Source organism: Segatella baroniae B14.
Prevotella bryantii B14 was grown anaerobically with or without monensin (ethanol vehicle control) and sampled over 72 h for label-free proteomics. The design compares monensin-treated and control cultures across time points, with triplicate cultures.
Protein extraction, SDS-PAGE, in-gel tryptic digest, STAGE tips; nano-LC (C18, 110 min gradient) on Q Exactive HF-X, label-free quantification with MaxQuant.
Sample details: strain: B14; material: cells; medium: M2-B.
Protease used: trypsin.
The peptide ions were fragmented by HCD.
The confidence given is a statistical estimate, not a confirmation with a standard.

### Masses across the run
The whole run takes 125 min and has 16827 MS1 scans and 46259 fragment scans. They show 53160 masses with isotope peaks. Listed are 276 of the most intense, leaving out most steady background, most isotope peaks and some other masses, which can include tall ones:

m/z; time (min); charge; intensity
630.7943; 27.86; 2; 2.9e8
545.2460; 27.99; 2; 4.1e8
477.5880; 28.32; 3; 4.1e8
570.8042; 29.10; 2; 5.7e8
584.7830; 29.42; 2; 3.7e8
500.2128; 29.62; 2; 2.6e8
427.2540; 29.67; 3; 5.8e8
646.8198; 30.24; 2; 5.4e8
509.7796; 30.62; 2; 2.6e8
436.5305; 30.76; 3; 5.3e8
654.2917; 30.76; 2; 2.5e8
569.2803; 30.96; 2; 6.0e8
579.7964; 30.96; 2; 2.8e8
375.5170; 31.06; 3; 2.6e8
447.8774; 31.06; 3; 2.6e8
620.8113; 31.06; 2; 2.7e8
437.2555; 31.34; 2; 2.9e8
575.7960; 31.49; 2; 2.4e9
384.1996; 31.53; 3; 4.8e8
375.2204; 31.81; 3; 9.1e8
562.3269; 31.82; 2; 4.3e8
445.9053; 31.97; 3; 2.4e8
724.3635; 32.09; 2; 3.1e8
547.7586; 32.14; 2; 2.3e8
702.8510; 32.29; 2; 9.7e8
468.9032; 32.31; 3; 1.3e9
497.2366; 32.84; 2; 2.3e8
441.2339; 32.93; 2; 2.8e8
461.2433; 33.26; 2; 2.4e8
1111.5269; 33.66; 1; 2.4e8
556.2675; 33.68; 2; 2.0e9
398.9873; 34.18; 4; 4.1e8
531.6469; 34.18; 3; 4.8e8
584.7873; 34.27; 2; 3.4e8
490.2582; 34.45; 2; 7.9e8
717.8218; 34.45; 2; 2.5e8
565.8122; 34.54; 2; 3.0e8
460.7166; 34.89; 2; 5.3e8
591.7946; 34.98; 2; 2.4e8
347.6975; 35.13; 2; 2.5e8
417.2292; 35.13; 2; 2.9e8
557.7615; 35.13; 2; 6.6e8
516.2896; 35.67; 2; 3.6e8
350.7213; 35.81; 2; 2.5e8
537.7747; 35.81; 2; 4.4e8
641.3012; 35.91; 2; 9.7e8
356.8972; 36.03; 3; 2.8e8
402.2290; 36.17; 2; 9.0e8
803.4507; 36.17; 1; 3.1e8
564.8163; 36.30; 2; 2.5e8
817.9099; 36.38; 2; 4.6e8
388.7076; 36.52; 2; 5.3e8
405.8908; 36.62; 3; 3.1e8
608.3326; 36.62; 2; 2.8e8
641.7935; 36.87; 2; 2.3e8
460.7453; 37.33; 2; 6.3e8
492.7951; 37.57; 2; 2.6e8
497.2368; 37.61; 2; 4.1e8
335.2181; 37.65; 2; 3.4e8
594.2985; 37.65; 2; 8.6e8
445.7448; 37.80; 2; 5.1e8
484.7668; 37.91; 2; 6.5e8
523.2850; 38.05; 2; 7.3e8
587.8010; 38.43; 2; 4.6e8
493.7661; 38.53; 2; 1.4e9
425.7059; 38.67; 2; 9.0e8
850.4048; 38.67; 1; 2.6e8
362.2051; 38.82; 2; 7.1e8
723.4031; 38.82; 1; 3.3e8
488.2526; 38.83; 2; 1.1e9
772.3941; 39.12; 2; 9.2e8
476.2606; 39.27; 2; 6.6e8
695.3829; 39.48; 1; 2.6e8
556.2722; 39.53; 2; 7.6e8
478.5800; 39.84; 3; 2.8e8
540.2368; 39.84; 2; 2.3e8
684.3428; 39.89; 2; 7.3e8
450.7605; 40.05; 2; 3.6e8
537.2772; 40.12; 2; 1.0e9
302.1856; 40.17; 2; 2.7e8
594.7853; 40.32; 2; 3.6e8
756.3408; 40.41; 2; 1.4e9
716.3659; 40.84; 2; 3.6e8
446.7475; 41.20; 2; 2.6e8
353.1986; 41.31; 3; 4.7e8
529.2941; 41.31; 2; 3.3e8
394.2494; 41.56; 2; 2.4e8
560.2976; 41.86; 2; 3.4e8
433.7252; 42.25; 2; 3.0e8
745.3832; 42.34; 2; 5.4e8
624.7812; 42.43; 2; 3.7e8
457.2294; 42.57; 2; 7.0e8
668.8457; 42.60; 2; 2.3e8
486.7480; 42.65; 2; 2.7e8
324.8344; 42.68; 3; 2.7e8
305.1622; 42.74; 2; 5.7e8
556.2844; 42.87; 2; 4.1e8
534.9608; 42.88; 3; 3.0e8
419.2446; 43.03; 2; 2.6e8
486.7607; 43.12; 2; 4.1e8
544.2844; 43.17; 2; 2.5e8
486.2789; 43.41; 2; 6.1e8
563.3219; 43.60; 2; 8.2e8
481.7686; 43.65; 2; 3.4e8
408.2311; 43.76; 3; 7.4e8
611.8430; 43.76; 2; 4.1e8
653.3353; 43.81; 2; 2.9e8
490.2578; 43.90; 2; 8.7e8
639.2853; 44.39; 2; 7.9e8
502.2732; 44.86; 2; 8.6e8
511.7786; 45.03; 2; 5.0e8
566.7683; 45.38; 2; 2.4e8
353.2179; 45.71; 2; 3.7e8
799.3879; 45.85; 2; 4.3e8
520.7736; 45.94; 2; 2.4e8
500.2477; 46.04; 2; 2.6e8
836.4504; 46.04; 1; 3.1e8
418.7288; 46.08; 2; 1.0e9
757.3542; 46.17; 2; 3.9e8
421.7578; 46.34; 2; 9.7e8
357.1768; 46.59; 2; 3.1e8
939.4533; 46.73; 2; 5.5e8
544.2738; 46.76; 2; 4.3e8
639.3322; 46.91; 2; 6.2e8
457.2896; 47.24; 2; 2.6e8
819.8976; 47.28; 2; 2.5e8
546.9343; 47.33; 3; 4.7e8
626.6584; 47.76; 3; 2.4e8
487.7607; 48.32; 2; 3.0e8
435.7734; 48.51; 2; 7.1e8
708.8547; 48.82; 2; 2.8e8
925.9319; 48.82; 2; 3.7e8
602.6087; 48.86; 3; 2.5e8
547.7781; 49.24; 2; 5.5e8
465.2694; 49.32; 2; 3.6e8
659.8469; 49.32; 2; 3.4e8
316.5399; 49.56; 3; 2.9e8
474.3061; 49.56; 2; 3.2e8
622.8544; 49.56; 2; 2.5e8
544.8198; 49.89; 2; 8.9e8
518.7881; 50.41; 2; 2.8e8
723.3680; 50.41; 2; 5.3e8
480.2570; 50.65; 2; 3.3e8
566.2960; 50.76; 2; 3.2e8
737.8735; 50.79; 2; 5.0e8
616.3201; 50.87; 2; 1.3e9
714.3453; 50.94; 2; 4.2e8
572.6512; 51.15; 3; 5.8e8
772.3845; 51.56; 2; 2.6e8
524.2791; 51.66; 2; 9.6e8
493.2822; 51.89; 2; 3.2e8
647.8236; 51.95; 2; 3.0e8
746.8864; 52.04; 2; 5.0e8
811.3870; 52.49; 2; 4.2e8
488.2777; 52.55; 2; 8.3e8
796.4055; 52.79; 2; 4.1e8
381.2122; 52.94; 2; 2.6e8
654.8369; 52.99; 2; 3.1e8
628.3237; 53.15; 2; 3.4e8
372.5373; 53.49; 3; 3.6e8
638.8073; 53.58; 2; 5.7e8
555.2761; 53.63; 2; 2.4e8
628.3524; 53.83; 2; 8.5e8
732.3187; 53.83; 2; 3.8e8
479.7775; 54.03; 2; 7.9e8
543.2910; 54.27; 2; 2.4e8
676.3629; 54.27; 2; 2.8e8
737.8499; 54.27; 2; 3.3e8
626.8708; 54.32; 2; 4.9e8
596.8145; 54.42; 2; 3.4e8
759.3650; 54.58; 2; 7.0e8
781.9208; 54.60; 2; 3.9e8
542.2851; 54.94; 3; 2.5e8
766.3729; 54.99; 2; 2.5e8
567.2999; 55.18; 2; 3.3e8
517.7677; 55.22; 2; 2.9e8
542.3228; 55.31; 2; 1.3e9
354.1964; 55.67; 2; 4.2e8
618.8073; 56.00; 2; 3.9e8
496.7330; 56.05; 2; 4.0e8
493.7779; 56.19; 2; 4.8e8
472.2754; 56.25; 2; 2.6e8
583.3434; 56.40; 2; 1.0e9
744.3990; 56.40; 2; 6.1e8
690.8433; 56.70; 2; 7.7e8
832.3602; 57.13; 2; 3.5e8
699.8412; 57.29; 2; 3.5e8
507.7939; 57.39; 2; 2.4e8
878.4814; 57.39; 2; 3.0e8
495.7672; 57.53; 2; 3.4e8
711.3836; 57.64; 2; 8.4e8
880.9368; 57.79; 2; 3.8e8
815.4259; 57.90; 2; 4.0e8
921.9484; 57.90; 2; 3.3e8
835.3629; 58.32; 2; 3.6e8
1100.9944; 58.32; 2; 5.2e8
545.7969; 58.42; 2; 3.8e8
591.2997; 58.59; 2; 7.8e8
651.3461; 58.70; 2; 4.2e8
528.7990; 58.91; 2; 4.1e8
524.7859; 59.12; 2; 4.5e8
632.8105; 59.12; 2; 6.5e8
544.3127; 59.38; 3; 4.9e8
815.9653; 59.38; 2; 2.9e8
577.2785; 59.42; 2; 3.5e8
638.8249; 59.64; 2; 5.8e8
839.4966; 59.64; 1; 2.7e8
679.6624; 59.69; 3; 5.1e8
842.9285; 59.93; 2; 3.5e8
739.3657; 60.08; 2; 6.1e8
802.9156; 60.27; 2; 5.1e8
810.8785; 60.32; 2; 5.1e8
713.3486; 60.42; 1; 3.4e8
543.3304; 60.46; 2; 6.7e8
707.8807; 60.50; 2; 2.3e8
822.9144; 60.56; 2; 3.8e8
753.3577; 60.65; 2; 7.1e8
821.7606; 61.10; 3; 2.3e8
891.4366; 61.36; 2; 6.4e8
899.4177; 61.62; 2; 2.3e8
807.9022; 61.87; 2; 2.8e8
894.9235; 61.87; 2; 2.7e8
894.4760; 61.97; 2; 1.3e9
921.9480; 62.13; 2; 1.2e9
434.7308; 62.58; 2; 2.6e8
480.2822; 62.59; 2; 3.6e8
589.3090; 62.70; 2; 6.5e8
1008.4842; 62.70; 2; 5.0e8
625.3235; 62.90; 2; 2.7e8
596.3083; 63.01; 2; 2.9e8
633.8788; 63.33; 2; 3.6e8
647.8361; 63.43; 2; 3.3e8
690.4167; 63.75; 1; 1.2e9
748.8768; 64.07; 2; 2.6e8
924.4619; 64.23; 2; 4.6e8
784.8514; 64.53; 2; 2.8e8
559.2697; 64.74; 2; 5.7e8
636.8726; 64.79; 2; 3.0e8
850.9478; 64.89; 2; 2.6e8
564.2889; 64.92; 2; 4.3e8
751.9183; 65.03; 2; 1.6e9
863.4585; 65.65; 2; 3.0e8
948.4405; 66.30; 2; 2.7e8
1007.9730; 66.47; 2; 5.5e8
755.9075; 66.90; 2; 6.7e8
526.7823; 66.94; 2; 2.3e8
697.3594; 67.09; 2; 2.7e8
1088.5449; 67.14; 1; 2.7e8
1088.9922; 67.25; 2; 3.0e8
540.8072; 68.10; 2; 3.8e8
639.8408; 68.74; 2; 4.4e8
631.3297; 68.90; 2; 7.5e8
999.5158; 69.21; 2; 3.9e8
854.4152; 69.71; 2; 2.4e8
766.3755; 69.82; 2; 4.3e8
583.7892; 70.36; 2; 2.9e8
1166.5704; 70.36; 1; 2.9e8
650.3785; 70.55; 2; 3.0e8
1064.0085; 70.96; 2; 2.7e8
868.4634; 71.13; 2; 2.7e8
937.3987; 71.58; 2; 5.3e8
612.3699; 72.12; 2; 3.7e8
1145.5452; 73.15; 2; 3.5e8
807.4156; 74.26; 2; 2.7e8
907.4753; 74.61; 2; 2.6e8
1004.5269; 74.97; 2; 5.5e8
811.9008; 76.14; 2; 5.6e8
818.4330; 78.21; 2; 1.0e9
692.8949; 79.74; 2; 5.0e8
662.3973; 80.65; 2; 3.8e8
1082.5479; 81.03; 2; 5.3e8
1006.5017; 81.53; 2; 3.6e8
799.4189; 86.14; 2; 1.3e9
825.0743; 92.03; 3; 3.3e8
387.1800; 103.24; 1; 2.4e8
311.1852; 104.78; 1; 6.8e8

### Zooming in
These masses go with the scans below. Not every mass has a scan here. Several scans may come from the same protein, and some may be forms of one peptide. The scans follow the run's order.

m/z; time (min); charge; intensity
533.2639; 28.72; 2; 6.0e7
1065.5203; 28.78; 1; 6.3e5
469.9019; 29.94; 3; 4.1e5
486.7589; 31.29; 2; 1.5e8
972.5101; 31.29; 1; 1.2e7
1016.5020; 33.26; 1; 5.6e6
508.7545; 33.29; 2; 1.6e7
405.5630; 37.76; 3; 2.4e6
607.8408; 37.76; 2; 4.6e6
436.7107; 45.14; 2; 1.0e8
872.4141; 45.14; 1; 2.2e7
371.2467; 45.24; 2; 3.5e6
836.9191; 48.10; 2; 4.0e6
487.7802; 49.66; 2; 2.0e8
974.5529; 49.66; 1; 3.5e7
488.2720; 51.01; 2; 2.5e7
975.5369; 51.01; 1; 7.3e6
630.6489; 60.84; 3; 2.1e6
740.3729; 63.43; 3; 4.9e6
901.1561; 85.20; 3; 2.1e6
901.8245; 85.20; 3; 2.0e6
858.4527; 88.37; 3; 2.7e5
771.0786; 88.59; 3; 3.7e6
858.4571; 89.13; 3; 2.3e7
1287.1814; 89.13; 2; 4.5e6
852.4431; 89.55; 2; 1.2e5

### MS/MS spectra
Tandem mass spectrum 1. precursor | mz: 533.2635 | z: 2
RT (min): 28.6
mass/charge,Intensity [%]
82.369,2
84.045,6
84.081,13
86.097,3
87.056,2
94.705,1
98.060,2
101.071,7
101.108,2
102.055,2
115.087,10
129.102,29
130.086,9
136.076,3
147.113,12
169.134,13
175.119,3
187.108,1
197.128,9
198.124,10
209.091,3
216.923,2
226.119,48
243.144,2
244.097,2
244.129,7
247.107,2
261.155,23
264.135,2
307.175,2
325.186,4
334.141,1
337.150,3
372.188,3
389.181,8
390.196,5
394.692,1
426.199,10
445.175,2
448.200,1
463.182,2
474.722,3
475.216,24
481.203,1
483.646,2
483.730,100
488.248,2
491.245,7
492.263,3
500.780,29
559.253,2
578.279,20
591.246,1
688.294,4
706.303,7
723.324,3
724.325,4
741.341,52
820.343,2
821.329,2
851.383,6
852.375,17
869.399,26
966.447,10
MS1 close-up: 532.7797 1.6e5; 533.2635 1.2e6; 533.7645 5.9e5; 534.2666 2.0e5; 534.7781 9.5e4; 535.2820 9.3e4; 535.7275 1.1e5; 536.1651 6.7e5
Peak labels: 147.11 -> y1; 261.16 -> y2; 390.20 -> y3; 491.25 -> y4; 578.28 -> y5; 741.34 -> y6; 869.40 -> y7; 966.45 -> y8; 483.73 -> y8++; 197.13 -> b2; 325.19 -> b3; 488.25 -> b4; 129.10 -> y1-H2O; 130.09 -> y1-NH3; 243.14 -> y2-H2O; 244.13 -> y2-NH3; 372.19 -> y3-H2O; 723.32 -> y6-H2O; 851.38 -> y7-H2O; 852.38 -> y7-NH3; 426.20 -> y7-H2O++; 474.72 -> y8-H2O++; 475.22 -> y8-NH3++; 307.18 -> b3-H2O; 169.13 -> a2; 198.12 -> internal PQ-CO; 226.12 -> internal PQ; 389.18 -> internal PQY; 706.30 -> internal PQYSTE; 84.05 -> imm E-H2O; 84.08 -> imm K-NH3; 87.06 -> imm N; 101.07 -> imm Q; 101.11 -> imm K; 102.06 -> imm E; 136.08 -> imm Y
Top hit: VPQYSTENK
Estimated probability: 0.99
Not ruled out: none close
Protein: Peptidase, M16 family (PBR_0432, D8DUF2, Segatella baroniae)

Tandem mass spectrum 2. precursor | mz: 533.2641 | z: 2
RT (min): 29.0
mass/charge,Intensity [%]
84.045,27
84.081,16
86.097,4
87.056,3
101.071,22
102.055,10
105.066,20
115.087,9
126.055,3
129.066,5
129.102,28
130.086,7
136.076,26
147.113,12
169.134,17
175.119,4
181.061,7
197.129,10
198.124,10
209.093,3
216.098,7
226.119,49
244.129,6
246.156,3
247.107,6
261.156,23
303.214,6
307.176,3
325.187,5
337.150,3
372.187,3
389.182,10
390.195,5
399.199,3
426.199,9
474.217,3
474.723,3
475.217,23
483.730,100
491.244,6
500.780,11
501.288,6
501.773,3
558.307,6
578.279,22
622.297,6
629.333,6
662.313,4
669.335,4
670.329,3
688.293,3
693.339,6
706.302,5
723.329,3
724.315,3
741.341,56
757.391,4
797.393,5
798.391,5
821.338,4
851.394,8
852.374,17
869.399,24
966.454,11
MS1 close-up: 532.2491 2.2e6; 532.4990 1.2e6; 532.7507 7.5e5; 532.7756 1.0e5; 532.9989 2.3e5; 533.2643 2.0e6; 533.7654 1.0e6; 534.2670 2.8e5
Same precursor as scan 1 and at about the same time. Shared peaks include that scan's y2, y3, y4, y5, y6, y7, y8 and y8++.
Peak labels: 147.11 -> y1; 261.16 -> y2; 390.20 -> y3; 491.24 -> y4; 578.28 -> y5; 741.34 -> y6; 869.40 -> y7; 966.45 -> y8; 483.73 -> y8++; 197.13 -> b2; 325.19 -> b3; 129.10 -> y1-H2O; 130.09 -> y1-NH3; 244.13 -> y2-NH3; 372.19 -> y3-H2O; 474.22 -> y4-NH3; 723.33 -> y6-H2O; 724.32 -> y6-NH3; 851.39 -> y7-H2O; 852.37 -> y7-NH3; 426.20 -> y7-H2O++; 474.72 -> y8-H2O++; 475.22 -> y8-NH3++; 307.18 -> b3-H2O; 169.13 -> a2; 198.12 -> internal PQ-CO; 226.12 -> internal PQ; 389.18 -> internal PQY; 706.30 -> internal PQYSTE; 84.05 -> imm E-H2O; 84.08 -> imm K-NH3; 87.06 -> imm N; 101.07 -> imm Q; 102.06 -> imm E; 136.08 -> imm Y
Top hit: VPQYSTENK
Estimated probability: 0.99
Not ruled out: none close
Protein: Peptidase, M16 family (PBR_0432, D8DUF2, Segatella baroniae)

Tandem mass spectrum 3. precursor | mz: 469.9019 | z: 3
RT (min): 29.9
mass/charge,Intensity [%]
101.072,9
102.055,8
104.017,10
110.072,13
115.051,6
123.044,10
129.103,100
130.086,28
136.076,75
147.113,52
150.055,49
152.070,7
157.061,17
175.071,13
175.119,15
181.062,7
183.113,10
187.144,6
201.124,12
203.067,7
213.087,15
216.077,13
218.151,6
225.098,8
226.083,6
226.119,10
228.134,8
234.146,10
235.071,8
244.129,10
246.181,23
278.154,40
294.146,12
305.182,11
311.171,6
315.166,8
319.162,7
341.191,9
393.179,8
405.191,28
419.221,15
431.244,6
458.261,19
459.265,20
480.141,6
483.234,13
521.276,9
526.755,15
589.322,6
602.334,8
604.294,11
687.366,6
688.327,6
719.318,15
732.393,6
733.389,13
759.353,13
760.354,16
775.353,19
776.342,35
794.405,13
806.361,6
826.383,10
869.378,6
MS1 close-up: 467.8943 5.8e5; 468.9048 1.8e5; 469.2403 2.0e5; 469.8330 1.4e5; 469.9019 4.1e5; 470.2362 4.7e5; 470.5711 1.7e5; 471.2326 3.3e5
Peak labels: 147.11 -> y1; 278.15 -> y2; 393.18 -> y3; 521.28 -> y4; 794.41 -> y7; 483.23 -> y9++; 526.76 -> y10++; 129.10 -> y1-H2O; 130.09 -> y1-NH3; 602.33 -> y5-H2O; 225.10 -> b2-H2O; 226.08 -> b2-NH3; 101.07 -> a1; 315.17 -> internal NIS
Top hit: QNISGNSSVKDMK
Estimated probability: 0.98
Not ruled out: none close
Protein: Peptidase, M16 family (PBR_0432, D8DUF2, Segatella baroniae)

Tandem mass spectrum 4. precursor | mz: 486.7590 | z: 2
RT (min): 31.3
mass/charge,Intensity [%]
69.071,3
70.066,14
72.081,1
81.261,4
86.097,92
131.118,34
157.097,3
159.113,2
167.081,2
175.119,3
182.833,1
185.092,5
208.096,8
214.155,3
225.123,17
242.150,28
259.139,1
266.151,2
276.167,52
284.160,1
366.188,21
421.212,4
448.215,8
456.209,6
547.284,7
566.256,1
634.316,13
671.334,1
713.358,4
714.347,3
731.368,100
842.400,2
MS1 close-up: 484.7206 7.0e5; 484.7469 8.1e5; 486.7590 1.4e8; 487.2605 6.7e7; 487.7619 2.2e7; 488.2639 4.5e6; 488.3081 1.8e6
Peak labels: 175.12 -> y1; 276.17 -> y2; 448.22 -> y4; 547.28 -> y5; 634.32 -> y6; 731.37 -> y7; 366.19 -> y7++; 242.15 -> b2; 259.14 -> y2-NH3; 713.36 -> y7-H2O; 714.35 -> y7-NH3; 842.40 -> y8-NH3; 421.21 -> y8-H2O++; 225.12 -> b2-NH3; 214.16 -> a2; 157.10 -> internal VG; 167.08 -> internal PS-H2O; 185.09 -> internal PS; 266.15 -> internal PSV-H2O; 284.16 -> internal PSV; 456.21 -> internal PSVGD; 70.07 -> imm P; 72.08 -> imm V; 86.10 -> imm L/I
Top hit: IQPSVGDTR
Estimated probability: 0.99
Not ruled out: none close
Protein: Peptidase, M16 family (PBR_0432, D8DUF2, Segatella baroniae)

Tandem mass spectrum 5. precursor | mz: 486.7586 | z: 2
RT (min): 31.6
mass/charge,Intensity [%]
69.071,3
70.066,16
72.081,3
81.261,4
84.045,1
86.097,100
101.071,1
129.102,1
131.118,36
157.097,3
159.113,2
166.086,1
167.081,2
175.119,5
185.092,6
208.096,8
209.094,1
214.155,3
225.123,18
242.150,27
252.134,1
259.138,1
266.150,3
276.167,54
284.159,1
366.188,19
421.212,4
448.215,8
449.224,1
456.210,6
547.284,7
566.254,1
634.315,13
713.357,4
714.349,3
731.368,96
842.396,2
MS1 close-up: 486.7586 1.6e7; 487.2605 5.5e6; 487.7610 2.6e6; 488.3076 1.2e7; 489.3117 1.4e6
The same precursor as scan 4 and at about the same time. The peaks in common include that scan's b2, y1, y2, y4, y5, y6, y7 and y7++.
Peak labels: 175.12 -> y1; 276.17 -> y2; 448.22 -> y4; 547.28 -> y5; 634.32 -> y6; 731.37 -> y7; 366.19 -> y7++; 242.15 -> b2; 259.14 -> y2-NH3; 713.36 -> y7-H2O; 714.35 -> y7-NH3; 842.40 -> y8-NH3; 421.21 -> y8-H2O++; 225.12 -> b2-NH3; 214.16 -> a2; 129.10 -> internal VG-CO; 157.10 -> internal VG; 167.08 -> internal PS-H2O; 185.09 -> internal PS; 266.15 -> internal PSV-H2O; 284.16 -> internal PSV; 456.21 -> internal PSVGD; 70.07 -> imm P; 72.08 -> imm V; 84.05 -> imm Q-NH3; 86.10 -> imm L/I; 101.07 -> imm Q
Top hit: IQPSVGDTR
Estimated probability: 0.99
Not ruled out: none close
Protein: Peptidase, M16 family (PBR_0432, D8DUF2, Segatella baroniae)

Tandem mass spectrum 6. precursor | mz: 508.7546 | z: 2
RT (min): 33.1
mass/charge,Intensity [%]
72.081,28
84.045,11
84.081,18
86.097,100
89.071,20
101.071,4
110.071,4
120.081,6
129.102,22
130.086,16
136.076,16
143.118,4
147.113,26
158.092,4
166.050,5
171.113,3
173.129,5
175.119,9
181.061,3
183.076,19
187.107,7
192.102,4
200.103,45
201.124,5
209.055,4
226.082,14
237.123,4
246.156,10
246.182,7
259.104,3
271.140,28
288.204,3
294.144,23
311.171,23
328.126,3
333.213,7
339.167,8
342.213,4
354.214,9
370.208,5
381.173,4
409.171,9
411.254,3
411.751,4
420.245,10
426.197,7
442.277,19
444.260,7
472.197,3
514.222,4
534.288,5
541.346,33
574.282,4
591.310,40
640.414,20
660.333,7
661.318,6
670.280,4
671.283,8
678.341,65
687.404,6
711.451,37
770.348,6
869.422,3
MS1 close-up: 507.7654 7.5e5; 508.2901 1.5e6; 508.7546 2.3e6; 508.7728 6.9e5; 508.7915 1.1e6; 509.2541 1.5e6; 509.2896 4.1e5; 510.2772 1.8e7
Peak labels: 147.11 -> y1; 246.18 -> y2; 333.21 -> y3; 420.25 -> y4; 534.29 -> y5; 591.31 -> y6; 678.34 -> y7; 226.08 -> b2; 339.17 -> b3; 426.20 -> b4; 129.10 -> y1-H2O; 130.09 -> y1-NH3; 574.28 -> y6-NH3; 660.33 -> y7-H2O; 661.32 -> y7-NH3; 209.06 -> b2-NH3; 409.17 -> b4-NH3; 84.05 -> a1; 311.17 -> a3; 173.13 -> internal IS-CO; 187.11 -> internal SV; 201.12 -> internal IS; 259.10 -> internal SGN; 72.08 -> imm V; 84.08 -> imm K-NH3; 86.10 -> imm L/I; 101.07 -> imm Q
Top hit: [Gln->pyro-Glu]-QNISGNSSVK
Estimated probability: 0.99
Not ruled out: none close
Protein: Peptidase, M16 family (PBR_0432, D8DUF2, Segatella baroniae)

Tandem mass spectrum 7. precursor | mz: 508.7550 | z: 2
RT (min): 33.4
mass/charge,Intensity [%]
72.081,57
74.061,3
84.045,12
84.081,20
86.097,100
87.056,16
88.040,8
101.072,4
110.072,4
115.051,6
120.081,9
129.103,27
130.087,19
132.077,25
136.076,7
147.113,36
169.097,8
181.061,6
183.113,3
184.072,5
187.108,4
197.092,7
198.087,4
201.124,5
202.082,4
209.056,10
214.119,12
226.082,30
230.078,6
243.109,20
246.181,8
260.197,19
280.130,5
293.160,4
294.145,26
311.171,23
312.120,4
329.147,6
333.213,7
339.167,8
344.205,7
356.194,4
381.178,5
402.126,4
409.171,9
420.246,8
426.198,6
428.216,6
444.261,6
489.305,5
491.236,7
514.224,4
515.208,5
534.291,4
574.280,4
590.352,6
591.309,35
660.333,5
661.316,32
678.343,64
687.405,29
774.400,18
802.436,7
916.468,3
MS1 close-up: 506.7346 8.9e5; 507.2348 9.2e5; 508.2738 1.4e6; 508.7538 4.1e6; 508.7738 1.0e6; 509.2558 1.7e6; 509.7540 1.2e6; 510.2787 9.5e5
The same precursor as scan 6 and at about the same time. Shared peaks include scan 6's b4, y1, y2, y3, y4, y5, y6 and y7.
Peak labels: 147.11 -> y1; 246.18 -> y2; 333.21 -> y3; 420.25 -> y4; 534.29 -> y5; 591.31 -> y6; 678.34 -> y7; 226.08 -> b2; 339.17 -> b3; 426.20 -> b4; 129.10 -> y1-H2O; 130.09 -> y1-NH3; 574.28 -> y6-NH3; 660.33 -> y7-H2O; 661.32 -> y7-NH3; 774.40 -> y8-NH3; 209.06 -> b2-NH3; 409.17 -> b4-NH3; 84.05 -> a1; 198.09 -> a2; 311.17 -> a3; 169.10 -> internal SV-H2O; 183.11 -> internal IS-H2O; 184.07 -> internal NS-H2O; 187.11 -> internal SV; 201.12 -> internal IS; 202.08 -> internal NS; 72.08 -> imm V; 84.08 -> imm K-NH3; 86.10 -> imm L/I; 87.06 -> imm N; 101.07 -> imm Q
Top hit: [Gln->pyro-Glu]-QNISGNSSVK
Estimated probability: 0.99
Not ruled out: none close
Protein: Peptidase, M16 family (PBR_0432, D8DUF2, Segatella baroniae)

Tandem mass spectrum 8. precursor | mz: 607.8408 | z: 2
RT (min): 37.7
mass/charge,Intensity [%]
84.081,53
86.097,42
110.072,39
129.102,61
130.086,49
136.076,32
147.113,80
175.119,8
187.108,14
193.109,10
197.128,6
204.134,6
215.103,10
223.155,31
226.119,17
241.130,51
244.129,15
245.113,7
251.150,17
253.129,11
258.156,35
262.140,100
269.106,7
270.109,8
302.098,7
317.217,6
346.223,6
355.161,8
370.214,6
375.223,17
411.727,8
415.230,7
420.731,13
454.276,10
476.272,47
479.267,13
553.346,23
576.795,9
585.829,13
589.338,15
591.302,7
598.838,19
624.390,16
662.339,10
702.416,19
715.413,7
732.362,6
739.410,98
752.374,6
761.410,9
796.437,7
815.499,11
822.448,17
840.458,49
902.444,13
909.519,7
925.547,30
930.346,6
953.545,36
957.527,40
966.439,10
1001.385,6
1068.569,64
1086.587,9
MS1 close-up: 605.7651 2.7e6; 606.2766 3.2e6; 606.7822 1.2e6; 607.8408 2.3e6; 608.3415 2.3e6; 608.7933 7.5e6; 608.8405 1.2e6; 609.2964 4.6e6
Peak labels: 147.11 -> y1; 262.14 -> y2; 375.22 -> y3; 476.27 -> y4; 591.30 -> y5; 662.34 -> y6; 761.41 -> y7; 957.53 -> y9; 479.27 -> y9++; 258.16 -> b2; 454.28 -> b4; 553.35 -> b5; 624.39 -> b6; 739.41 -> b7; 840.46 -> b8; 420.73 -> b8++; 953.55 -> b9; 1068.57 -> b10; 129.10 -> y1-H2O; 130.09 -> y1-NH3; 244.13 -> y2-H2O; 245.11 -> y2-NH3; 241.13 -> b2-NH3; 822.45 -> b8-H2O; 411.73 -> b8-H2O++; 925.55 -> a9; 598.84 -> precursor-H2O++; 197.13 -> internal PV; 84.08 -> imm K-NH3; 86.10 -> imm L/I
Top hit: TRPVVADTLDK
Estimated probability: 0.99
Not ruled out: none close
Protein: Peptidase, M16 family (PBR_0432, D8DUF2, Segatella baroniae)

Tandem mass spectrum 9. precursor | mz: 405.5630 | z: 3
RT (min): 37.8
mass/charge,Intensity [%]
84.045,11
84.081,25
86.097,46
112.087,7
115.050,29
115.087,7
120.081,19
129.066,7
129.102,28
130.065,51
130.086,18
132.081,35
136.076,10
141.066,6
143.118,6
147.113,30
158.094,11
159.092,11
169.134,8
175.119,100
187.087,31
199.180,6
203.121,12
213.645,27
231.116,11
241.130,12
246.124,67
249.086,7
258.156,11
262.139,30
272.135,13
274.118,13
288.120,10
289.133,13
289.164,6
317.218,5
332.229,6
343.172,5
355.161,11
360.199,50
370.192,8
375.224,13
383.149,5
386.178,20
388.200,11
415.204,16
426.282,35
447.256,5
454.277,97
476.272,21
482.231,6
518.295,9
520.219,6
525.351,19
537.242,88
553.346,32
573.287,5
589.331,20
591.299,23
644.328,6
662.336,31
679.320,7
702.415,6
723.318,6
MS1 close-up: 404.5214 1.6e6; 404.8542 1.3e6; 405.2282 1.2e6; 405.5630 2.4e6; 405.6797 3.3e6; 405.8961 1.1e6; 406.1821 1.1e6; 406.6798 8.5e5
Same neutral mass as scan 8, at another charge and at about the same time. The peaks in common include scan 8's b4, b5, y1, y2, y3, y4, y5 and y6.
Peak labels: 147.11 -> y1; 262.14 -> y2; 375.22 -> y3; 476.27 -> y4; 591.30 -> y5; 662.34 -> y6; 258.16 -> b2; 454.28 -> b4; 553.35 -> b5; 129.10 -> y1-H2O; 130.09 -> y1-NH3; 573.29 -> y5-H2O; 644.33 -> y6-H2O; 241.13 -> b2-NH3; 426.28 -> a4; 525.35 -> a5; 288.12 -> internal ADT; 84.08 -> imm K-NH3; 86.10 -> imm L/I; 112.09 -> imm R-NH3
Top hit: TRPVVADTLDK
Estimated probability: 0.99
Not ruled out: none close
Protein: Peptidase, M16 family (PBR_0432, D8DUF2, Segatella baroniae)

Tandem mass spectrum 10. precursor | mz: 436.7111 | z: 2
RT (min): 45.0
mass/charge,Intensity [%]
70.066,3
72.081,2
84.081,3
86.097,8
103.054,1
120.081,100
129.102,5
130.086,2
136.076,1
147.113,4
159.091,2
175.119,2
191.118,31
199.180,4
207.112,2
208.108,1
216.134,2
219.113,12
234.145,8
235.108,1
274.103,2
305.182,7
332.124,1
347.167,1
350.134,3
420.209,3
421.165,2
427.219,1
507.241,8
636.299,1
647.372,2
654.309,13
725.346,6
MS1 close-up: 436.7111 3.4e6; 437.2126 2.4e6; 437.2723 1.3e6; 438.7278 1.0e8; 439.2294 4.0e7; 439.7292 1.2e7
Peak labels: 147.11 -> y1; 234.15 -> y2; 305.18 -> y3; 420.21 -> y4; 507.24 -> y5; 654.31 -> y6; 725.35 -> y7; 219.11 -> b2; 129.10 -> y1-H2O; 130.09 -> y1-NH3; 216.13 -> y2-H2O; 636.30 -> y6-H2O; 191.12 -> a2; 207.11 -> internal FS-CO; 235.11 -> internal FS; 274.10 -> internal SDA; 332.12 -> internal FSD-H2O; 350.13 -> internal FSD; 84.08 -> imm K-NH3; 120.08 -> imm F
Top hit: FAFSDASK
Estimated probability: 0.99
Not ruled out: none close
Protein: Peptidase, M16 family (PBR_0432, D8DUF2, Segatella baroniae)

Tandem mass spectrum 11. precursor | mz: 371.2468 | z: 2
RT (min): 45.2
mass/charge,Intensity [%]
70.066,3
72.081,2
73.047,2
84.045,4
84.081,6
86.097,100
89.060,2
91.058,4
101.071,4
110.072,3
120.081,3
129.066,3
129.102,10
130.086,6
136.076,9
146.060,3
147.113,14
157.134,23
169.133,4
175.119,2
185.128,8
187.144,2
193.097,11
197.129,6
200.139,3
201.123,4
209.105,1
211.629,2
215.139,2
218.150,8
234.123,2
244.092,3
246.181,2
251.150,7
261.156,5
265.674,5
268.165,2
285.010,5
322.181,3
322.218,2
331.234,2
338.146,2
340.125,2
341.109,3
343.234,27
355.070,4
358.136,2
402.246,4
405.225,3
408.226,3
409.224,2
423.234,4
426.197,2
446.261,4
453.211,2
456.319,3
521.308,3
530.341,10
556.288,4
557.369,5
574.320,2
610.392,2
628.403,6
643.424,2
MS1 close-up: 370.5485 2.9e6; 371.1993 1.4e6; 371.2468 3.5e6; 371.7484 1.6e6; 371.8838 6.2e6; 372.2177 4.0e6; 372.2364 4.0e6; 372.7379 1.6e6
Peak labels: 147.11 -> y1; 246.18 -> y2; 343.23 -> y3; 456.32 -> y4; 557.37 -> y5; 628.40 -> y6; 185.13 -> b2; 129.10 -> y1-H2O; 130.09 -> y1-NH3; 610.39 -> y6-H2O; 268.17 -> b3-H2O; 157.13 -> a2; 169.13 -> internal PV-CO; 187.14 -> internal TL-CO; 197.13 -> internal PV; 215.14 -> internal TL; 70.07 -> imm P; 72.08 -> imm V; 84.08 -> imm K-NH3; 86.10 -> imm L/I
Top hit: LATLPVK
Estimated probability: 0.99
Not ruled out: none close
Protein: Peptidase, M16 family (PBR_0432, D8DUF2, Segatella baroniae)

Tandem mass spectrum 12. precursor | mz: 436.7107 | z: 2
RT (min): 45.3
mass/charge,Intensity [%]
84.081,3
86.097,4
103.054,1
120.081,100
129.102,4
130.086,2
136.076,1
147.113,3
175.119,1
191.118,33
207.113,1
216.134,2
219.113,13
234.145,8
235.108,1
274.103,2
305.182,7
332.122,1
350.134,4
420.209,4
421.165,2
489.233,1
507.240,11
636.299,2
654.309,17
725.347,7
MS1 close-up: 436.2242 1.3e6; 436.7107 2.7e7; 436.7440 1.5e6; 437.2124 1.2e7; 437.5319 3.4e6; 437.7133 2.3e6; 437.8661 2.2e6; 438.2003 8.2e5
Same precursor as scan 10 and at about the same time. Recurring here: scan 10's b2, y1, y2, y3, y4, y5, y6 and y7.
Peak labels: 147.11 -> y1; 234.15 -> y2; 305.18 -> y3; 420.21 -> y4; 507.24 -> y5; 654.31 -> y6; 725.35 -> y7; 219.11 -> b2; 129.10 -> y1-H2O; 130.09 -> y1-NH3; 216.13 -> y2-H2O; 489.23 -> y5-H2O; 636.30 -> y6-H2O; 191.12 -> a2; 207.11 -> internal FS-CO; 235.11 -> internal FS; 274.10 -> internal SDA; 332.12 -> internal FSD-H2O; 350.13 -> internal FSD; 84.08 -> imm K-NH3; 120.08 -> imm F
Top hit: FAFSDASK
Estimated probability: 0.99
Not ruled out: none close
Protein: Peptidase, M16 family (PBR_0432, D8DUF2, Segatella baroniae)

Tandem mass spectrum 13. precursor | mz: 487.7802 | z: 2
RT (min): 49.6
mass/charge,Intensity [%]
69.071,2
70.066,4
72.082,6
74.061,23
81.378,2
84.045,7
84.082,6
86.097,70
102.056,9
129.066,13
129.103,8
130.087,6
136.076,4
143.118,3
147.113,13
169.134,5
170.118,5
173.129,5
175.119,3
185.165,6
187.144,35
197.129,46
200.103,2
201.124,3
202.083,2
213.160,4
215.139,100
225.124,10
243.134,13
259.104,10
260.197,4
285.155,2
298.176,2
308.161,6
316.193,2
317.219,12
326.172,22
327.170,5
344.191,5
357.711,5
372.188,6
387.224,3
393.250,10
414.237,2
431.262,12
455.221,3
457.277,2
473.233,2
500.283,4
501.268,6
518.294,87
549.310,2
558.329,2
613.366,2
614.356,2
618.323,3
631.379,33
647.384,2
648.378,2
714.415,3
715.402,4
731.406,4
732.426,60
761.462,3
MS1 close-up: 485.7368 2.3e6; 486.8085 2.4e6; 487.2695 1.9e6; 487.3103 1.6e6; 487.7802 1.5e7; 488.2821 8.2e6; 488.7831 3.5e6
Peak labels: 147.11 -> y1; 260.20 -> y2; 317.22 -> y3; 431.26 -> y4; 518.29 -> y5; 631.38 -> y6; 316.19 -> y6++; 732.43 -> y7; 243.13 -> b2; 129.10 -> y1-H2O; 130.09 -> y1-NH3; 414.24 -> y4-NH3; 500.28 -> y5-H2O; 501.27 -> y5-NH3; 613.37 -> y6-H2O; 614.36 -> y6-NH3; 714.42 -> y7-H2O; 715.40 -> y7-NH3; 357.71 -> y7-H2O++; 225.12 -> b2-H2O; 326.17 -> b3-H2O; 102.06 -> a1; 215.14 -> a2; 173.13 -> internal LS-CO; 201.12 -> internal LS; 202.08 -> internal SN; 259.10 -> internal SNG; 285.16 -> internal NGL; 372.19 -> internal LSNG; 74.06 -> imm T; 84.05 -> imm E-H2O; 84.08 -> imm K-NH3; 86.10 -> imm L/I
Top hit: EITLSNGLK
Estimated probability: 0.99
Not ruled out: none close
Protein: Peptidase, M16 family (PBR_0432, D8DUF2, Segatella baroniae)

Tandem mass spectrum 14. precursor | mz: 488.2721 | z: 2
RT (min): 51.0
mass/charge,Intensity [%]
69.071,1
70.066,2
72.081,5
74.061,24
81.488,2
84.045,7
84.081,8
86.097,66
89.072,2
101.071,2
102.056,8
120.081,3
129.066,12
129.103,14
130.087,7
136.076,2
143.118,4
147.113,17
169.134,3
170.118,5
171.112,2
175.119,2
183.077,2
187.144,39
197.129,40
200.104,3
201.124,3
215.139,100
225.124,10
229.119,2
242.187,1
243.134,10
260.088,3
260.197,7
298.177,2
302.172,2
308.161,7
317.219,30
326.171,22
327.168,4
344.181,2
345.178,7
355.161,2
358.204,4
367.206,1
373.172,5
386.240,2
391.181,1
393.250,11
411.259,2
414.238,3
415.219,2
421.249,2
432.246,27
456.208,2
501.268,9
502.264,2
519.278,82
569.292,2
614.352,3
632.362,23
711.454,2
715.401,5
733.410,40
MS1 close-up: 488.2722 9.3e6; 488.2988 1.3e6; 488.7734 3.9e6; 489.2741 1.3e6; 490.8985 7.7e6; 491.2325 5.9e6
Against scan 13, this peptide measures about 0.98 Da heavier. Recurring here: scan 13's b2, y1, y2 and y3. Moved by the same mass: scan 13's y4 to 432.25, y5 to 519.28, y6 to 632.36, y7 to 733.41.
Peak labels: 147.11 -> y1; 260.20 -> y2; 317.22 -> y3; 432.25 -> y4; 519.28 -> y5; 632.36 -> y6; 733.41 -> y7; 367.21 -> y7++; 243.13 -> b2; 344.18 -> b3; 129.10 -> y1-H2O; 130.09 -> y1-NH3; 242.19 -> y2-H2O; 414.24 -> y4-H2O; 415.22 -> y4-NH3; 501.27 -> y5-H2O; 614.35 -> y6-H2O; 715.40 -> y7-H2O; 358.20 -> y7-H2O++; 225.12 -> b2-H2O; 326.17 -> b3-H2O; 102.06 -> a1; 215.14 -> a2; 143.12 -> internal GL-CO; 171.11 -> internal GL; 201.12 -> internal LS; 260.09 -> internal SN[Deamidated]G; 302.17 -> internal TLS; 373.17 -> internal LSN[Deamidated]G; 74.06 -> imm T; 84.05 -> imm E-H2O; 84.08 -> imm K-NH3; 86.10 -> imm L/I
Top hit: EITLSN[Deamidated]GLK
Estimated probability: 0.99
Not ruled out: none close
Protein: Peptidase, M16 family (PBR_0432, D8DUF2, Segatella baroniae)

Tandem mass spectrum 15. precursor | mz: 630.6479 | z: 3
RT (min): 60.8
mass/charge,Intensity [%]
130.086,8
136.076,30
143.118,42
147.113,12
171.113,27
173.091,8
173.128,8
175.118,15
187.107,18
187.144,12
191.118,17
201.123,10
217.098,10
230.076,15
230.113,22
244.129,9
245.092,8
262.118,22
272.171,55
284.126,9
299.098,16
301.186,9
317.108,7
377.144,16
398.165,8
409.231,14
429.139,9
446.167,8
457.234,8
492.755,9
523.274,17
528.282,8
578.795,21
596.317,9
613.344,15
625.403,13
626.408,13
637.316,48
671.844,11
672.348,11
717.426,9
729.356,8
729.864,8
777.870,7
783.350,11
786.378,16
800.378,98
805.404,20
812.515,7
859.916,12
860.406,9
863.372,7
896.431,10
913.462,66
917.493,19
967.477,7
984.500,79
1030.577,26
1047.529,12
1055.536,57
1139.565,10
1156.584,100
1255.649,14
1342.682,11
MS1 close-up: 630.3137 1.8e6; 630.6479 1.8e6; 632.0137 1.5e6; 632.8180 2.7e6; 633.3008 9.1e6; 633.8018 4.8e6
Peak labels: 175.12 -> y1; 272.17 -> y2; 409.23 -> y3; 523.27 -> y4; 637.32 -> y5; 800.38 -> y6; 913.46 -> y7; 457.23 -> y7++; 984.50 -> y8; 492.76 -> y8++; 1055.54 -> y9; 1156.58 -> y10; 578.80 -> y10++; 1255.65 -> y11; 1342.68 -> y12; 671.84 -> y12++; 729.36 -> y13++; 786.38 -> y14++; 859.92 -> y15++; 171.11 -> b2; 783.35 -> y6-NH3; 896.43 -> y7-NH3; 967.48 -> y8-NH3; 1139.57 -> y10-NH3; 777.87 -> y14-NH3++; 143.12 -> a2; 173.09 -> internal TA; 173.13 -> internal VT-CO; 187.11 -> internal SV; 201.12 -> internal VT; 230.08 -> internal ND; 244.13 -> internal TAA; 262.12 -> internal FN; 299.10 -> internal NDS-H2O; 317.11 -> internal NDS; 377.14 -> internal FND; 136.08 -> imm Y; 672.35 -> y12++ M+1; 729.86 -> y13++ M+1
Top hit: VAFNDSVTAALYNNHPR selected as M+1
Estimated probability: 0.99
Not ruled out: none close
Protein: Peptidase, M16 family (PBR_0432, D8DUF2, Segatella baroniae)

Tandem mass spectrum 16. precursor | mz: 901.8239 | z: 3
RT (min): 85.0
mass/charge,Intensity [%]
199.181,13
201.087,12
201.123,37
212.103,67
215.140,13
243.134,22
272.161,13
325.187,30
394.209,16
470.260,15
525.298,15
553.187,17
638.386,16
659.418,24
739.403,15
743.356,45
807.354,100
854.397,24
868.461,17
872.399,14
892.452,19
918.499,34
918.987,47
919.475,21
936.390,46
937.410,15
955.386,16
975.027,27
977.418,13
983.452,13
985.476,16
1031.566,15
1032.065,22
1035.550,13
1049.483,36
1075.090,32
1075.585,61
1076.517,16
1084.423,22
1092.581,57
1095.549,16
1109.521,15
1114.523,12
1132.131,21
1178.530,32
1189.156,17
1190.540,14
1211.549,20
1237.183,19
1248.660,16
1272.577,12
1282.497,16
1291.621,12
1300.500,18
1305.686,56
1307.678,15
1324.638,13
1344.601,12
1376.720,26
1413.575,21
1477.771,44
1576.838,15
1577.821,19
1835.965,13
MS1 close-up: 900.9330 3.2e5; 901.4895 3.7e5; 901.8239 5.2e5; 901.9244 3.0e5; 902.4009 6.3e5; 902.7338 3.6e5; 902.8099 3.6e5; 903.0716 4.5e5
Peak labels: 659.42 -> y6; 1035.55 -> y9; 1092.58 -> y10; 1248.66 -> y12; 1305.69 -> y13; 1376.72 -> y14; 1477.77 -> y15; 739.40 -> y15++; 1576.84 -> y16; 1835.97 -> y19; 918.50 -> y19++; 975.03 -> y20++; 1031.57 -> y21++; 1075.09 -> y22++; 1237.18 -> y25++; 201.12 -> a2; 272.16 -> internal AVT; 325.19 -> internal IPN; 638.39 -> internal PNLSLI; 1032.07 -> y21++ M+1; 1075.59 -> y22++ M+1
Top hit: DIPNLSLITSAVTAGGVGNFDATALRK selected as M+2
Estimated probability: 0.98
Not ruled out: none close
Protein: Peptidase, M16 family (PBR_0432, D8DUF2, Segatella baroniae)

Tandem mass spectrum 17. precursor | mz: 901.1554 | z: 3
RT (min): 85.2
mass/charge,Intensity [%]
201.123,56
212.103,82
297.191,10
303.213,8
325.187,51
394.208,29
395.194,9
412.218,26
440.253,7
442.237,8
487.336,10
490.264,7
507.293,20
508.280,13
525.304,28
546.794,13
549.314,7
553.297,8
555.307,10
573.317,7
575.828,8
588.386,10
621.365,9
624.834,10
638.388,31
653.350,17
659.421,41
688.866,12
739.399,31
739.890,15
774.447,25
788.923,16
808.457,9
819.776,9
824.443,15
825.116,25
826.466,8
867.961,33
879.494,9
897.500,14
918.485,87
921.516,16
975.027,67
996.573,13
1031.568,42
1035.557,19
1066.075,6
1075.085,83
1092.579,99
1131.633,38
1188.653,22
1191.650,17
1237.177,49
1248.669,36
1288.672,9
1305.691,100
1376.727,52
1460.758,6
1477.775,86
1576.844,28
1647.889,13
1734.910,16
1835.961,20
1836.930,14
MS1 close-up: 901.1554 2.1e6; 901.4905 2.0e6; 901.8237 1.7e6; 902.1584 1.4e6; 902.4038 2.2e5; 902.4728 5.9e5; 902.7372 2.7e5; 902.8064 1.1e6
Peak labels: 303.21 -> y2; 487.34 -> y4; 588.39 -> y5; 659.42 -> y6; 774.45 -> y7; 921.52 -> y8; 1035.56 -> y9; 1092.58 -> y10; 546.79 -> y10++; 1191.65 -> y11; 1248.67 -> y12; 624.83 -> y12++; 1305.69 -> y13; 653.35 -> y13++; 1376.73 -> y14; 688.87 -> y14++; 1477.78 -> y15; 739.40 -> y15++; 1576.84 -> y16; 788.92 -> y16++; 1647.89 -> y17; 824.44 -> y17++; 1734.91 -> y18; 867.96 -> y18++; 1835.96 -> y19; 918.49 -> y19++; 975.03 -> y20++; 1031.57 -> y21++; 1075.09 -> y22++; 1131.63 -> y23++; 1188.65 -> y24++; 1237.18 -> y25++; 825.12 -> y25+++; 553.30 -> b5; 1288.67 -> y13-NH3; 1460.76 -> y15-NH3; 1066.08 -> y22-H2O++; 201.12 -> a2; 525.30 -> a5; 212.10 -> internal PN; 325.19 -> internal IPN; 412.22 -> internal PNLS; 638.39 -> internal PNLSLI
Top hit: DIPNLSLITSAVTAGGVGNFDATALRK
Estimated probability: 0.99
Not ruled out: none close
Protein: Peptidase, M16 family (PBR_0432, D8DUF2, Segatella baroniae)

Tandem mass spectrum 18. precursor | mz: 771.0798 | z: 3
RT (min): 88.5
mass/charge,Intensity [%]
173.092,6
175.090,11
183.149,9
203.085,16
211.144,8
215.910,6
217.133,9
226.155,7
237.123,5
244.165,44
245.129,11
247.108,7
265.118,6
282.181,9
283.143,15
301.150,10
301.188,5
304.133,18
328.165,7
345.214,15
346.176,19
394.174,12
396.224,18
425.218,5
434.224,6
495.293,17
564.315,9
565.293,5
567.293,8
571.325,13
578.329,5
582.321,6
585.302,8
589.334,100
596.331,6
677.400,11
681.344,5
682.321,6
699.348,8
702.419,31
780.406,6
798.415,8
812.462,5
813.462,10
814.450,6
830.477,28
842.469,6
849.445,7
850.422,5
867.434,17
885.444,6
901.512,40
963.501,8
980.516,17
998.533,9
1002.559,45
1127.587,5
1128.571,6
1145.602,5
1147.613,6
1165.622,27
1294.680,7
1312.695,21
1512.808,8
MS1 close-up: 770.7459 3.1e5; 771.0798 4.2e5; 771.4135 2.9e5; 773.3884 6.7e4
Peak labels: 244.17 -> y2; 345.21 -> y3; 589.33 -> y5; 702.42 -> y6; 830.48 -> y7; 901.51 -> y8; 1002.56 -> y9; 1165.62 -> y10; 1312.70 -> y11; 1512.81 -> y13; 203.09 -> b2; 304.13 -> b3; 585.30 -> b6; 699.35 -> b7; 798.42 -> b8; 885.44 -> b9; 998.53 -> b10; 1145.60 -> b11; 226.16 -> y2-H2O; 571.33 -> y5-H2O; 812.46 -> y7-H2O; 1147.61 -> y10-H2O; 1294.68 -> y11-H2O; 567.29 -> b6-H2O; 681.34 -> b7-H2O; 682.32 -> b7-NH3; 780.41 -> b8-H2O; 867.43 -> b9-H2O; 980.52 -> b10-H2O; 1127.59 -> b11-H2O; 1128.57 -> b11-NH3; 175.09 -> a2; 173.09 -> internal AT; 183.15 -> internal PL-CO; 211.14 -> internal PL; 217.13 -> internal PF-CO; 237.12 -> internal YT-CO; 245.13 -> internal PF; 247.11 -> internal YT-H2O; 265.12 -> internal YT; 282.18 -> internal PLA; 301.15 -> internal NVS; 328.17 -> internal PFT-H2O; 346.18 -> internal PFT; 396.22 -> internal PLAN; 495.29 -> internal PLANV; 582.32 -> internal PLANVS; 813.46 -> y7-H2O M+1
Top hit: MATPLANVSIFYTAQLPFTPK selected as M+1
Estimated probability: 0.99
Not ruled out: none close
Protein: Peptidase, M16 family (PBR_0432, D8DUF2, Segatella baroniae)

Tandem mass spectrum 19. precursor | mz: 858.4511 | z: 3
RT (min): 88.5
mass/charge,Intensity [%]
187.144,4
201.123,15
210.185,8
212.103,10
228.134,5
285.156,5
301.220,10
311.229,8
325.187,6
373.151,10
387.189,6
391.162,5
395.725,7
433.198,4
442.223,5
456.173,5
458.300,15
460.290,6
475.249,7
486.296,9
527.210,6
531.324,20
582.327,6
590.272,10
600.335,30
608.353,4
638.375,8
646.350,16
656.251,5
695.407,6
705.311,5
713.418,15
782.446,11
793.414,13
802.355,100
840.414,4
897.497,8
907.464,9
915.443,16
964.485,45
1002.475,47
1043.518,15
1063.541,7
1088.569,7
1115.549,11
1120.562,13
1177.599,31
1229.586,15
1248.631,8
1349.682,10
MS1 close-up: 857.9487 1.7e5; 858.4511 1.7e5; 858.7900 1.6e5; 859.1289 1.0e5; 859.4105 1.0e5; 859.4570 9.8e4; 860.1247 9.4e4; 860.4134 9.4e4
Compared with scan 17, the neutral mass is about 128.11 Da lighter. Moved by the same mass: that scan's y7 to 646.35 (y6 here), y8 to 793.41 (y7 here), y9 to 907.46 (y8 here), y10 to 964.49 (y9 here), y11 to 1063.54 (y10 here).
Peak labels: 460.29 -> y4; 531.32 -> y5; 646.35 -> y6; 793.41 -> y7; 907.46 -> y8; 964.49 -> y9; 1063.54 -> y10; 1120.56 -> y11; 1177.60 -> y12; 1248.63 -> y13; 1349.68 -> y14; 201.12 -> a2; 285.16 -> internal AGGV; 325.19 -> internal IPN
Top hit: DIPNLSLITSAVTAGGVGNFDATALR
Estimated probability: 0.90
Not ruled out: none close
Protein: Peptidase, M16 family (PBR_0432, D8DUF2, Segatella baroniae)

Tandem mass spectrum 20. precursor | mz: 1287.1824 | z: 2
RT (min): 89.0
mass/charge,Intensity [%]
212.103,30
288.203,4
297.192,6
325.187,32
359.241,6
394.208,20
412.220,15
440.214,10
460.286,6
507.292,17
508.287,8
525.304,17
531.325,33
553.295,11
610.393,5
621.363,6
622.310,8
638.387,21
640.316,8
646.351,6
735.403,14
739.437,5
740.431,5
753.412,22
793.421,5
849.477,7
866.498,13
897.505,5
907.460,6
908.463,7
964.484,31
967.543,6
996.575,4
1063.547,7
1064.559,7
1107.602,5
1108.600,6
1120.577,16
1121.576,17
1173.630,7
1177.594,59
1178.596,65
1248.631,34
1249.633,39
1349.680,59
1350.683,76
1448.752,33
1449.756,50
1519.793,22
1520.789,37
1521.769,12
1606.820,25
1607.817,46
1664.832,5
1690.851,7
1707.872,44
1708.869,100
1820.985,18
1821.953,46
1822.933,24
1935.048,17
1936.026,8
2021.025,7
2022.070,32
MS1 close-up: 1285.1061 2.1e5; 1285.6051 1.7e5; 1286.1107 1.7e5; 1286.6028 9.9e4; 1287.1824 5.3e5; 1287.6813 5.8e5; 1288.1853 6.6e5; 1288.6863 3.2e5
Same neutral mass as scan 19, at another charge. Recurring here: that scan's y7, y8, y9, y10, y11, y12, y13 and y14.
Peak labels: 288.20 -> y2; 359.24 -> y3; 460.29 -> y4; 531.33 -> y5; 646.35 -> y6; 793.42 -> y7; 907.46 -> y8; 964.48 -> y9; 1063.55 -> y10; 1120.58 -> y11; 1177.59 -> y12; 1248.63 -> y13; 1349.68 -> y14; 1448.75 -> y15; 1519.79 -> y16; 1606.82 -> y17; 1707.87 -> y18; 440.21 -> b4; 553.30 -> b5; 753.41 -> b7; 866.50 -> b8; 967.54 -> b9; 1690.85 -> y18-NH3; 735.40 -> b7-H2O; 849.48 -> b8-NH3; 1107.60 -> b11-H2O; 1108.60 -> b11-NH3; 412.22 -> a4; 525.30 -> a5; 325.19 -> internal IPN; 638.39 -> internal PNLSLI; 1064.56 -> y10 M+1; 1121.58 -> y11 M+1; 1178.60 -> y12 M+1; 1249.63 -> y13 M+1; 1350.68 -> y14 M+1; 1449.76 -> y15 M+1; 1520.79 -> y16 M+1; 1607.82 -> y17 M+1
Top hit: DIPNLSLITSAVTAGGVGNFDATALR
Estimated probability: 0.99
Not ruled out: none close
Protein: Peptidase, M16 family (PBR_0432, D8DUF2, Segatella baroniae)

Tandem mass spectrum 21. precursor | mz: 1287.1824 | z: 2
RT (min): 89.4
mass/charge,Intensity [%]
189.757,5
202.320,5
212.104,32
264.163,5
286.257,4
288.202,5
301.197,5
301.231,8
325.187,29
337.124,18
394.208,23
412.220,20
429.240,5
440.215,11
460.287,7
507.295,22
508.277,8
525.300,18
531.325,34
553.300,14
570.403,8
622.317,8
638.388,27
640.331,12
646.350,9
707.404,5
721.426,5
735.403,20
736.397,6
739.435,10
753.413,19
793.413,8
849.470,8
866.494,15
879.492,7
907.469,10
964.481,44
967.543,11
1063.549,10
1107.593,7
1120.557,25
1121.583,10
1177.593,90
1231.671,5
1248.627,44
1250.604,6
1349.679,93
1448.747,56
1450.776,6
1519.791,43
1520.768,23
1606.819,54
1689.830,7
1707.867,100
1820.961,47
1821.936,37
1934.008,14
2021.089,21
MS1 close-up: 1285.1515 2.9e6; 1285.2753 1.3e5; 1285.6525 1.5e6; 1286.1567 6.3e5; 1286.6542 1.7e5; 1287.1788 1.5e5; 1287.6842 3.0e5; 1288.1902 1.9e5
The same precursor as scan 20 and at about the same time. Recurring here: that scan's y11, y12, y13, y14, y15, y16, y17 and y18.
Peak labels: 288.20 -> y2; 460.29 -> y4; 531.33 -> y5; 646.35 -> y6; 793.41 -> y7; 907.47 -> y8; 964.48 -> y9; 1063.55 -> y10; 1120.56 -> y11; 1177.59 -> y12; 1248.63 -> y13; 1349.68 -> y14; 1448.75 -> y15; 1519.79 -> y16; 1606.82 -> y17; 1707.87 -> y18; 1820.96 -> y19; 1934.01 -> y20; 2021.09 -> y21; 440.22 -> b4; 553.30 -> b5; 640.33 -> b6; 753.41 -> b7; 866.49 -> b8; 967.54 -> b9; 1689.83 -> y18-H2O; 622.32 -> b6-H2O; 735.40 -> b7-H2O; 736.40 -> b7-NH3; 849.47 -> b8-NH3; 1107.59 -> b11-H2O; 412.22 -> a4; 525.30 -> a5; 212.10 -> internal PN; 325.19 -> internal IPN; 638.39 -> internal PNLSLI
Top hit: DIPNLSLITSAVTAGGVGNFDATALR
Estimated probability: 0.99
Not ruled out: none close
Protein: Peptidase, M16 family (PBR_0432, D8DUF2, Segatella baroniae)

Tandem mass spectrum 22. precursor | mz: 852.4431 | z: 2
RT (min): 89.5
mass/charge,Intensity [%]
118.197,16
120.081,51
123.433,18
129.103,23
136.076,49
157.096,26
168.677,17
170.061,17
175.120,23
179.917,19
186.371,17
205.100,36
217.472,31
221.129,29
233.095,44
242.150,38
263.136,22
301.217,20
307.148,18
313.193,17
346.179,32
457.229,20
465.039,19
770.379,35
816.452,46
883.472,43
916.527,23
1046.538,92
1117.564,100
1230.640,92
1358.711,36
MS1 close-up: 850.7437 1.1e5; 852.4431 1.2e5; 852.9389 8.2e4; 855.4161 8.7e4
Peak labels: 175.12 -> y1; 770.38 -> y6; 883.47 -> y7; 1046.54 -> y8; 1117.56 -> y9; 1230.64 -> y10; 1358.71 -> y11; 233.10 -> b2; 346.18 -> b3; 205.10 -> a2; 242.15 -> internal LQ; 120.08 -> imm F; 136.08 -> imm Y
Top hit: TMLQLAYLYFTSPR
Estimated probability: 0.99
Not ruled out: none close
Protein: Peptidase, M16 family (PBR_0432, D8DUF2, Segatella baroniae)

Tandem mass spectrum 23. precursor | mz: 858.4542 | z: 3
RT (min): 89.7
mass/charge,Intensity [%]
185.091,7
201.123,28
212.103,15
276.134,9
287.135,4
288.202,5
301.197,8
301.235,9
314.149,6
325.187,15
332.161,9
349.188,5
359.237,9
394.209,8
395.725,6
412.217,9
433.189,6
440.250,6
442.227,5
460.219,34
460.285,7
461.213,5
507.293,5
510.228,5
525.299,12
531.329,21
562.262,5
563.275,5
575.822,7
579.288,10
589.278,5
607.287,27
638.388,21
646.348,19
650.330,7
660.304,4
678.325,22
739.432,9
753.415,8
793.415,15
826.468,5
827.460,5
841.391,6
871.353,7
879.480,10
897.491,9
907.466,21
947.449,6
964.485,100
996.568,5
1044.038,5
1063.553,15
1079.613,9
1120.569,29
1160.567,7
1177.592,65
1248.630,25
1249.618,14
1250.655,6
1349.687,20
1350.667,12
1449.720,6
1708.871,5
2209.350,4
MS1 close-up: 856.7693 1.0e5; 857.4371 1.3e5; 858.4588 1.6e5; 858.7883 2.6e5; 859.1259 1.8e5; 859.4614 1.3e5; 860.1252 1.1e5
Same precursor as scan 19. Recurring here: scan 19's y7, y8, y9, y10, y11, y12, y13 and y14.
Peak labels: 288.20 -> y2; 359.24 -> y3; 460.29 -> y4; 531.33 -> y5; 646.35 -> y6; 793.42 -> y7; 907.47 -> y8; 964.49 -> y9; 1063.55 -> y10; 1120.57 -> y11; 1177.59 -> y12; 1248.63 -> y13; 1349.69 -> y14; 753.42 -> b7; 947.45 -> y9-NH3; 1160.57 -> y12-NH3; 201.12 -> a2; 212.10 -> internal PN; 287.14 -> internal TAGG; 325.19 -> internal IPN; 412.22 -> internal PNLS; 525.30 -> internal PNLSL; 638.39 -> internal PNLSLI
Top hit: DIPNLSLITSAVTAGGVGNFDATALR
Estimated probability: 0.99
Not ruled out: none close
Protein: Peptidase, M16 family (PBR_0432, D8DUF2, Segatella baroniae)

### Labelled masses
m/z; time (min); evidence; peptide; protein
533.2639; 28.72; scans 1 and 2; VPQYSTENK; Peptidase, M16 family (D8DUF2)
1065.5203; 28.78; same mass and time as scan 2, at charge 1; VPQYSTENK; Peptidase, M16 family (D8DUF2)
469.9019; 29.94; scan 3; QNISGNSSVKDMK; Peptidase, M16 family (D8DUF2)
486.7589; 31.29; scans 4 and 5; IQPSVGDTR; Peptidase, M16 family (D8DUF2)
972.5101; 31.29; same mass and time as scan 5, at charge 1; IQPSVGDTR; Peptidase, M16 family (D8DUF2)
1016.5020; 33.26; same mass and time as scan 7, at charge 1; [Gln->pyro-Glu]-QNISGNSSVK; Peptidase, M16 family (D8DUF2)
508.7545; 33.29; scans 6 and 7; [Gln->pyro-Glu]-QNISGNSSVK; Peptidase, M16 family (D8DUF2)
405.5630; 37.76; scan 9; TRPVVADTLDK; Peptidase, M16 family (D8DUF2)
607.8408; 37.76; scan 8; TRPVVADTLDK; Peptidase, M16 family (D8DUF2)
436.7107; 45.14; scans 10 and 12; FAFSDASK; Peptidase, M16 family (D8DUF2)
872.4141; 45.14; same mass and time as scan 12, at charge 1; FAFSDASK; Peptidase, M16 family (D8DUF2)
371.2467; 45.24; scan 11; LATLPVK; Peptidase, M16 family (D8DUF2)
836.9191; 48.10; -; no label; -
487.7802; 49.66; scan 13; EITLSNGLK; Peptidase, M16 family (D8DUF2)
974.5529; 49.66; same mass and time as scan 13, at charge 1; EITLSNGLK; Peptidase, M16 family (D8DUF2)
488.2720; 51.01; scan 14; EITLSN[Deamidated]GLK; Peptidase, M16 family (D8DUF2)
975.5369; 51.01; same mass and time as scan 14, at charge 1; EITLSN[Deamidated]GLK; Peptidase, M16 family (D8DUF2)
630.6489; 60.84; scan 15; VAFNDSVTAALYNNHPR selected as M+1; Peptidase, M16 family (D8DUF2)
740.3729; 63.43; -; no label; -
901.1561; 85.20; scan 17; DIPNLSLITSAVTAGGVGNFDATALRK; Peptidase, M16 family (D8DUF2)
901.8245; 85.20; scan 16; DIPNLSLITSAVTAGGVGNFDATALRK selected as M+2; Peptidase, M16 family (D8DUF2)
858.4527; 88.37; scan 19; DIPNLSLITSAVTAGGVGNFDATALR; Peptidase, M16 family (D8DUF2)
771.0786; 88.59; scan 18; MATPLANVSIFYTAQLPFTPK selected as M+1; Peptidase, M16 family (D8DUF2)
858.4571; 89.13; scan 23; DIPNLSLITSAVTAGGVGNFDATALR; Peptidase, M16 family (D8DUF2)
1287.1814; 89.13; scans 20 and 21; DIPNLSLITSAVTAGGVGNFDATALR; Peptidase, M16 family (D8DUF2)
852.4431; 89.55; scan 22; TMLQLAYLYFTSPR; Peptidase, M16 family (D8DUF2)

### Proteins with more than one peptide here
- Scans 1, 2, 3, 4, 5, 6, 7, 8, 9, 10, 11, 12, 13, 14, 15, 16, 17, 18, 19, 20, 21, 22 and 23: 13 peptides of Peptidase, M16 family (PBR_0432, D8DUF2, Segatella baroniae). These scans cover residues 524-532, 562-588, 597-632, 658-685, 697-704, 726-732, 750-758 and 766-786 of its 940 residues.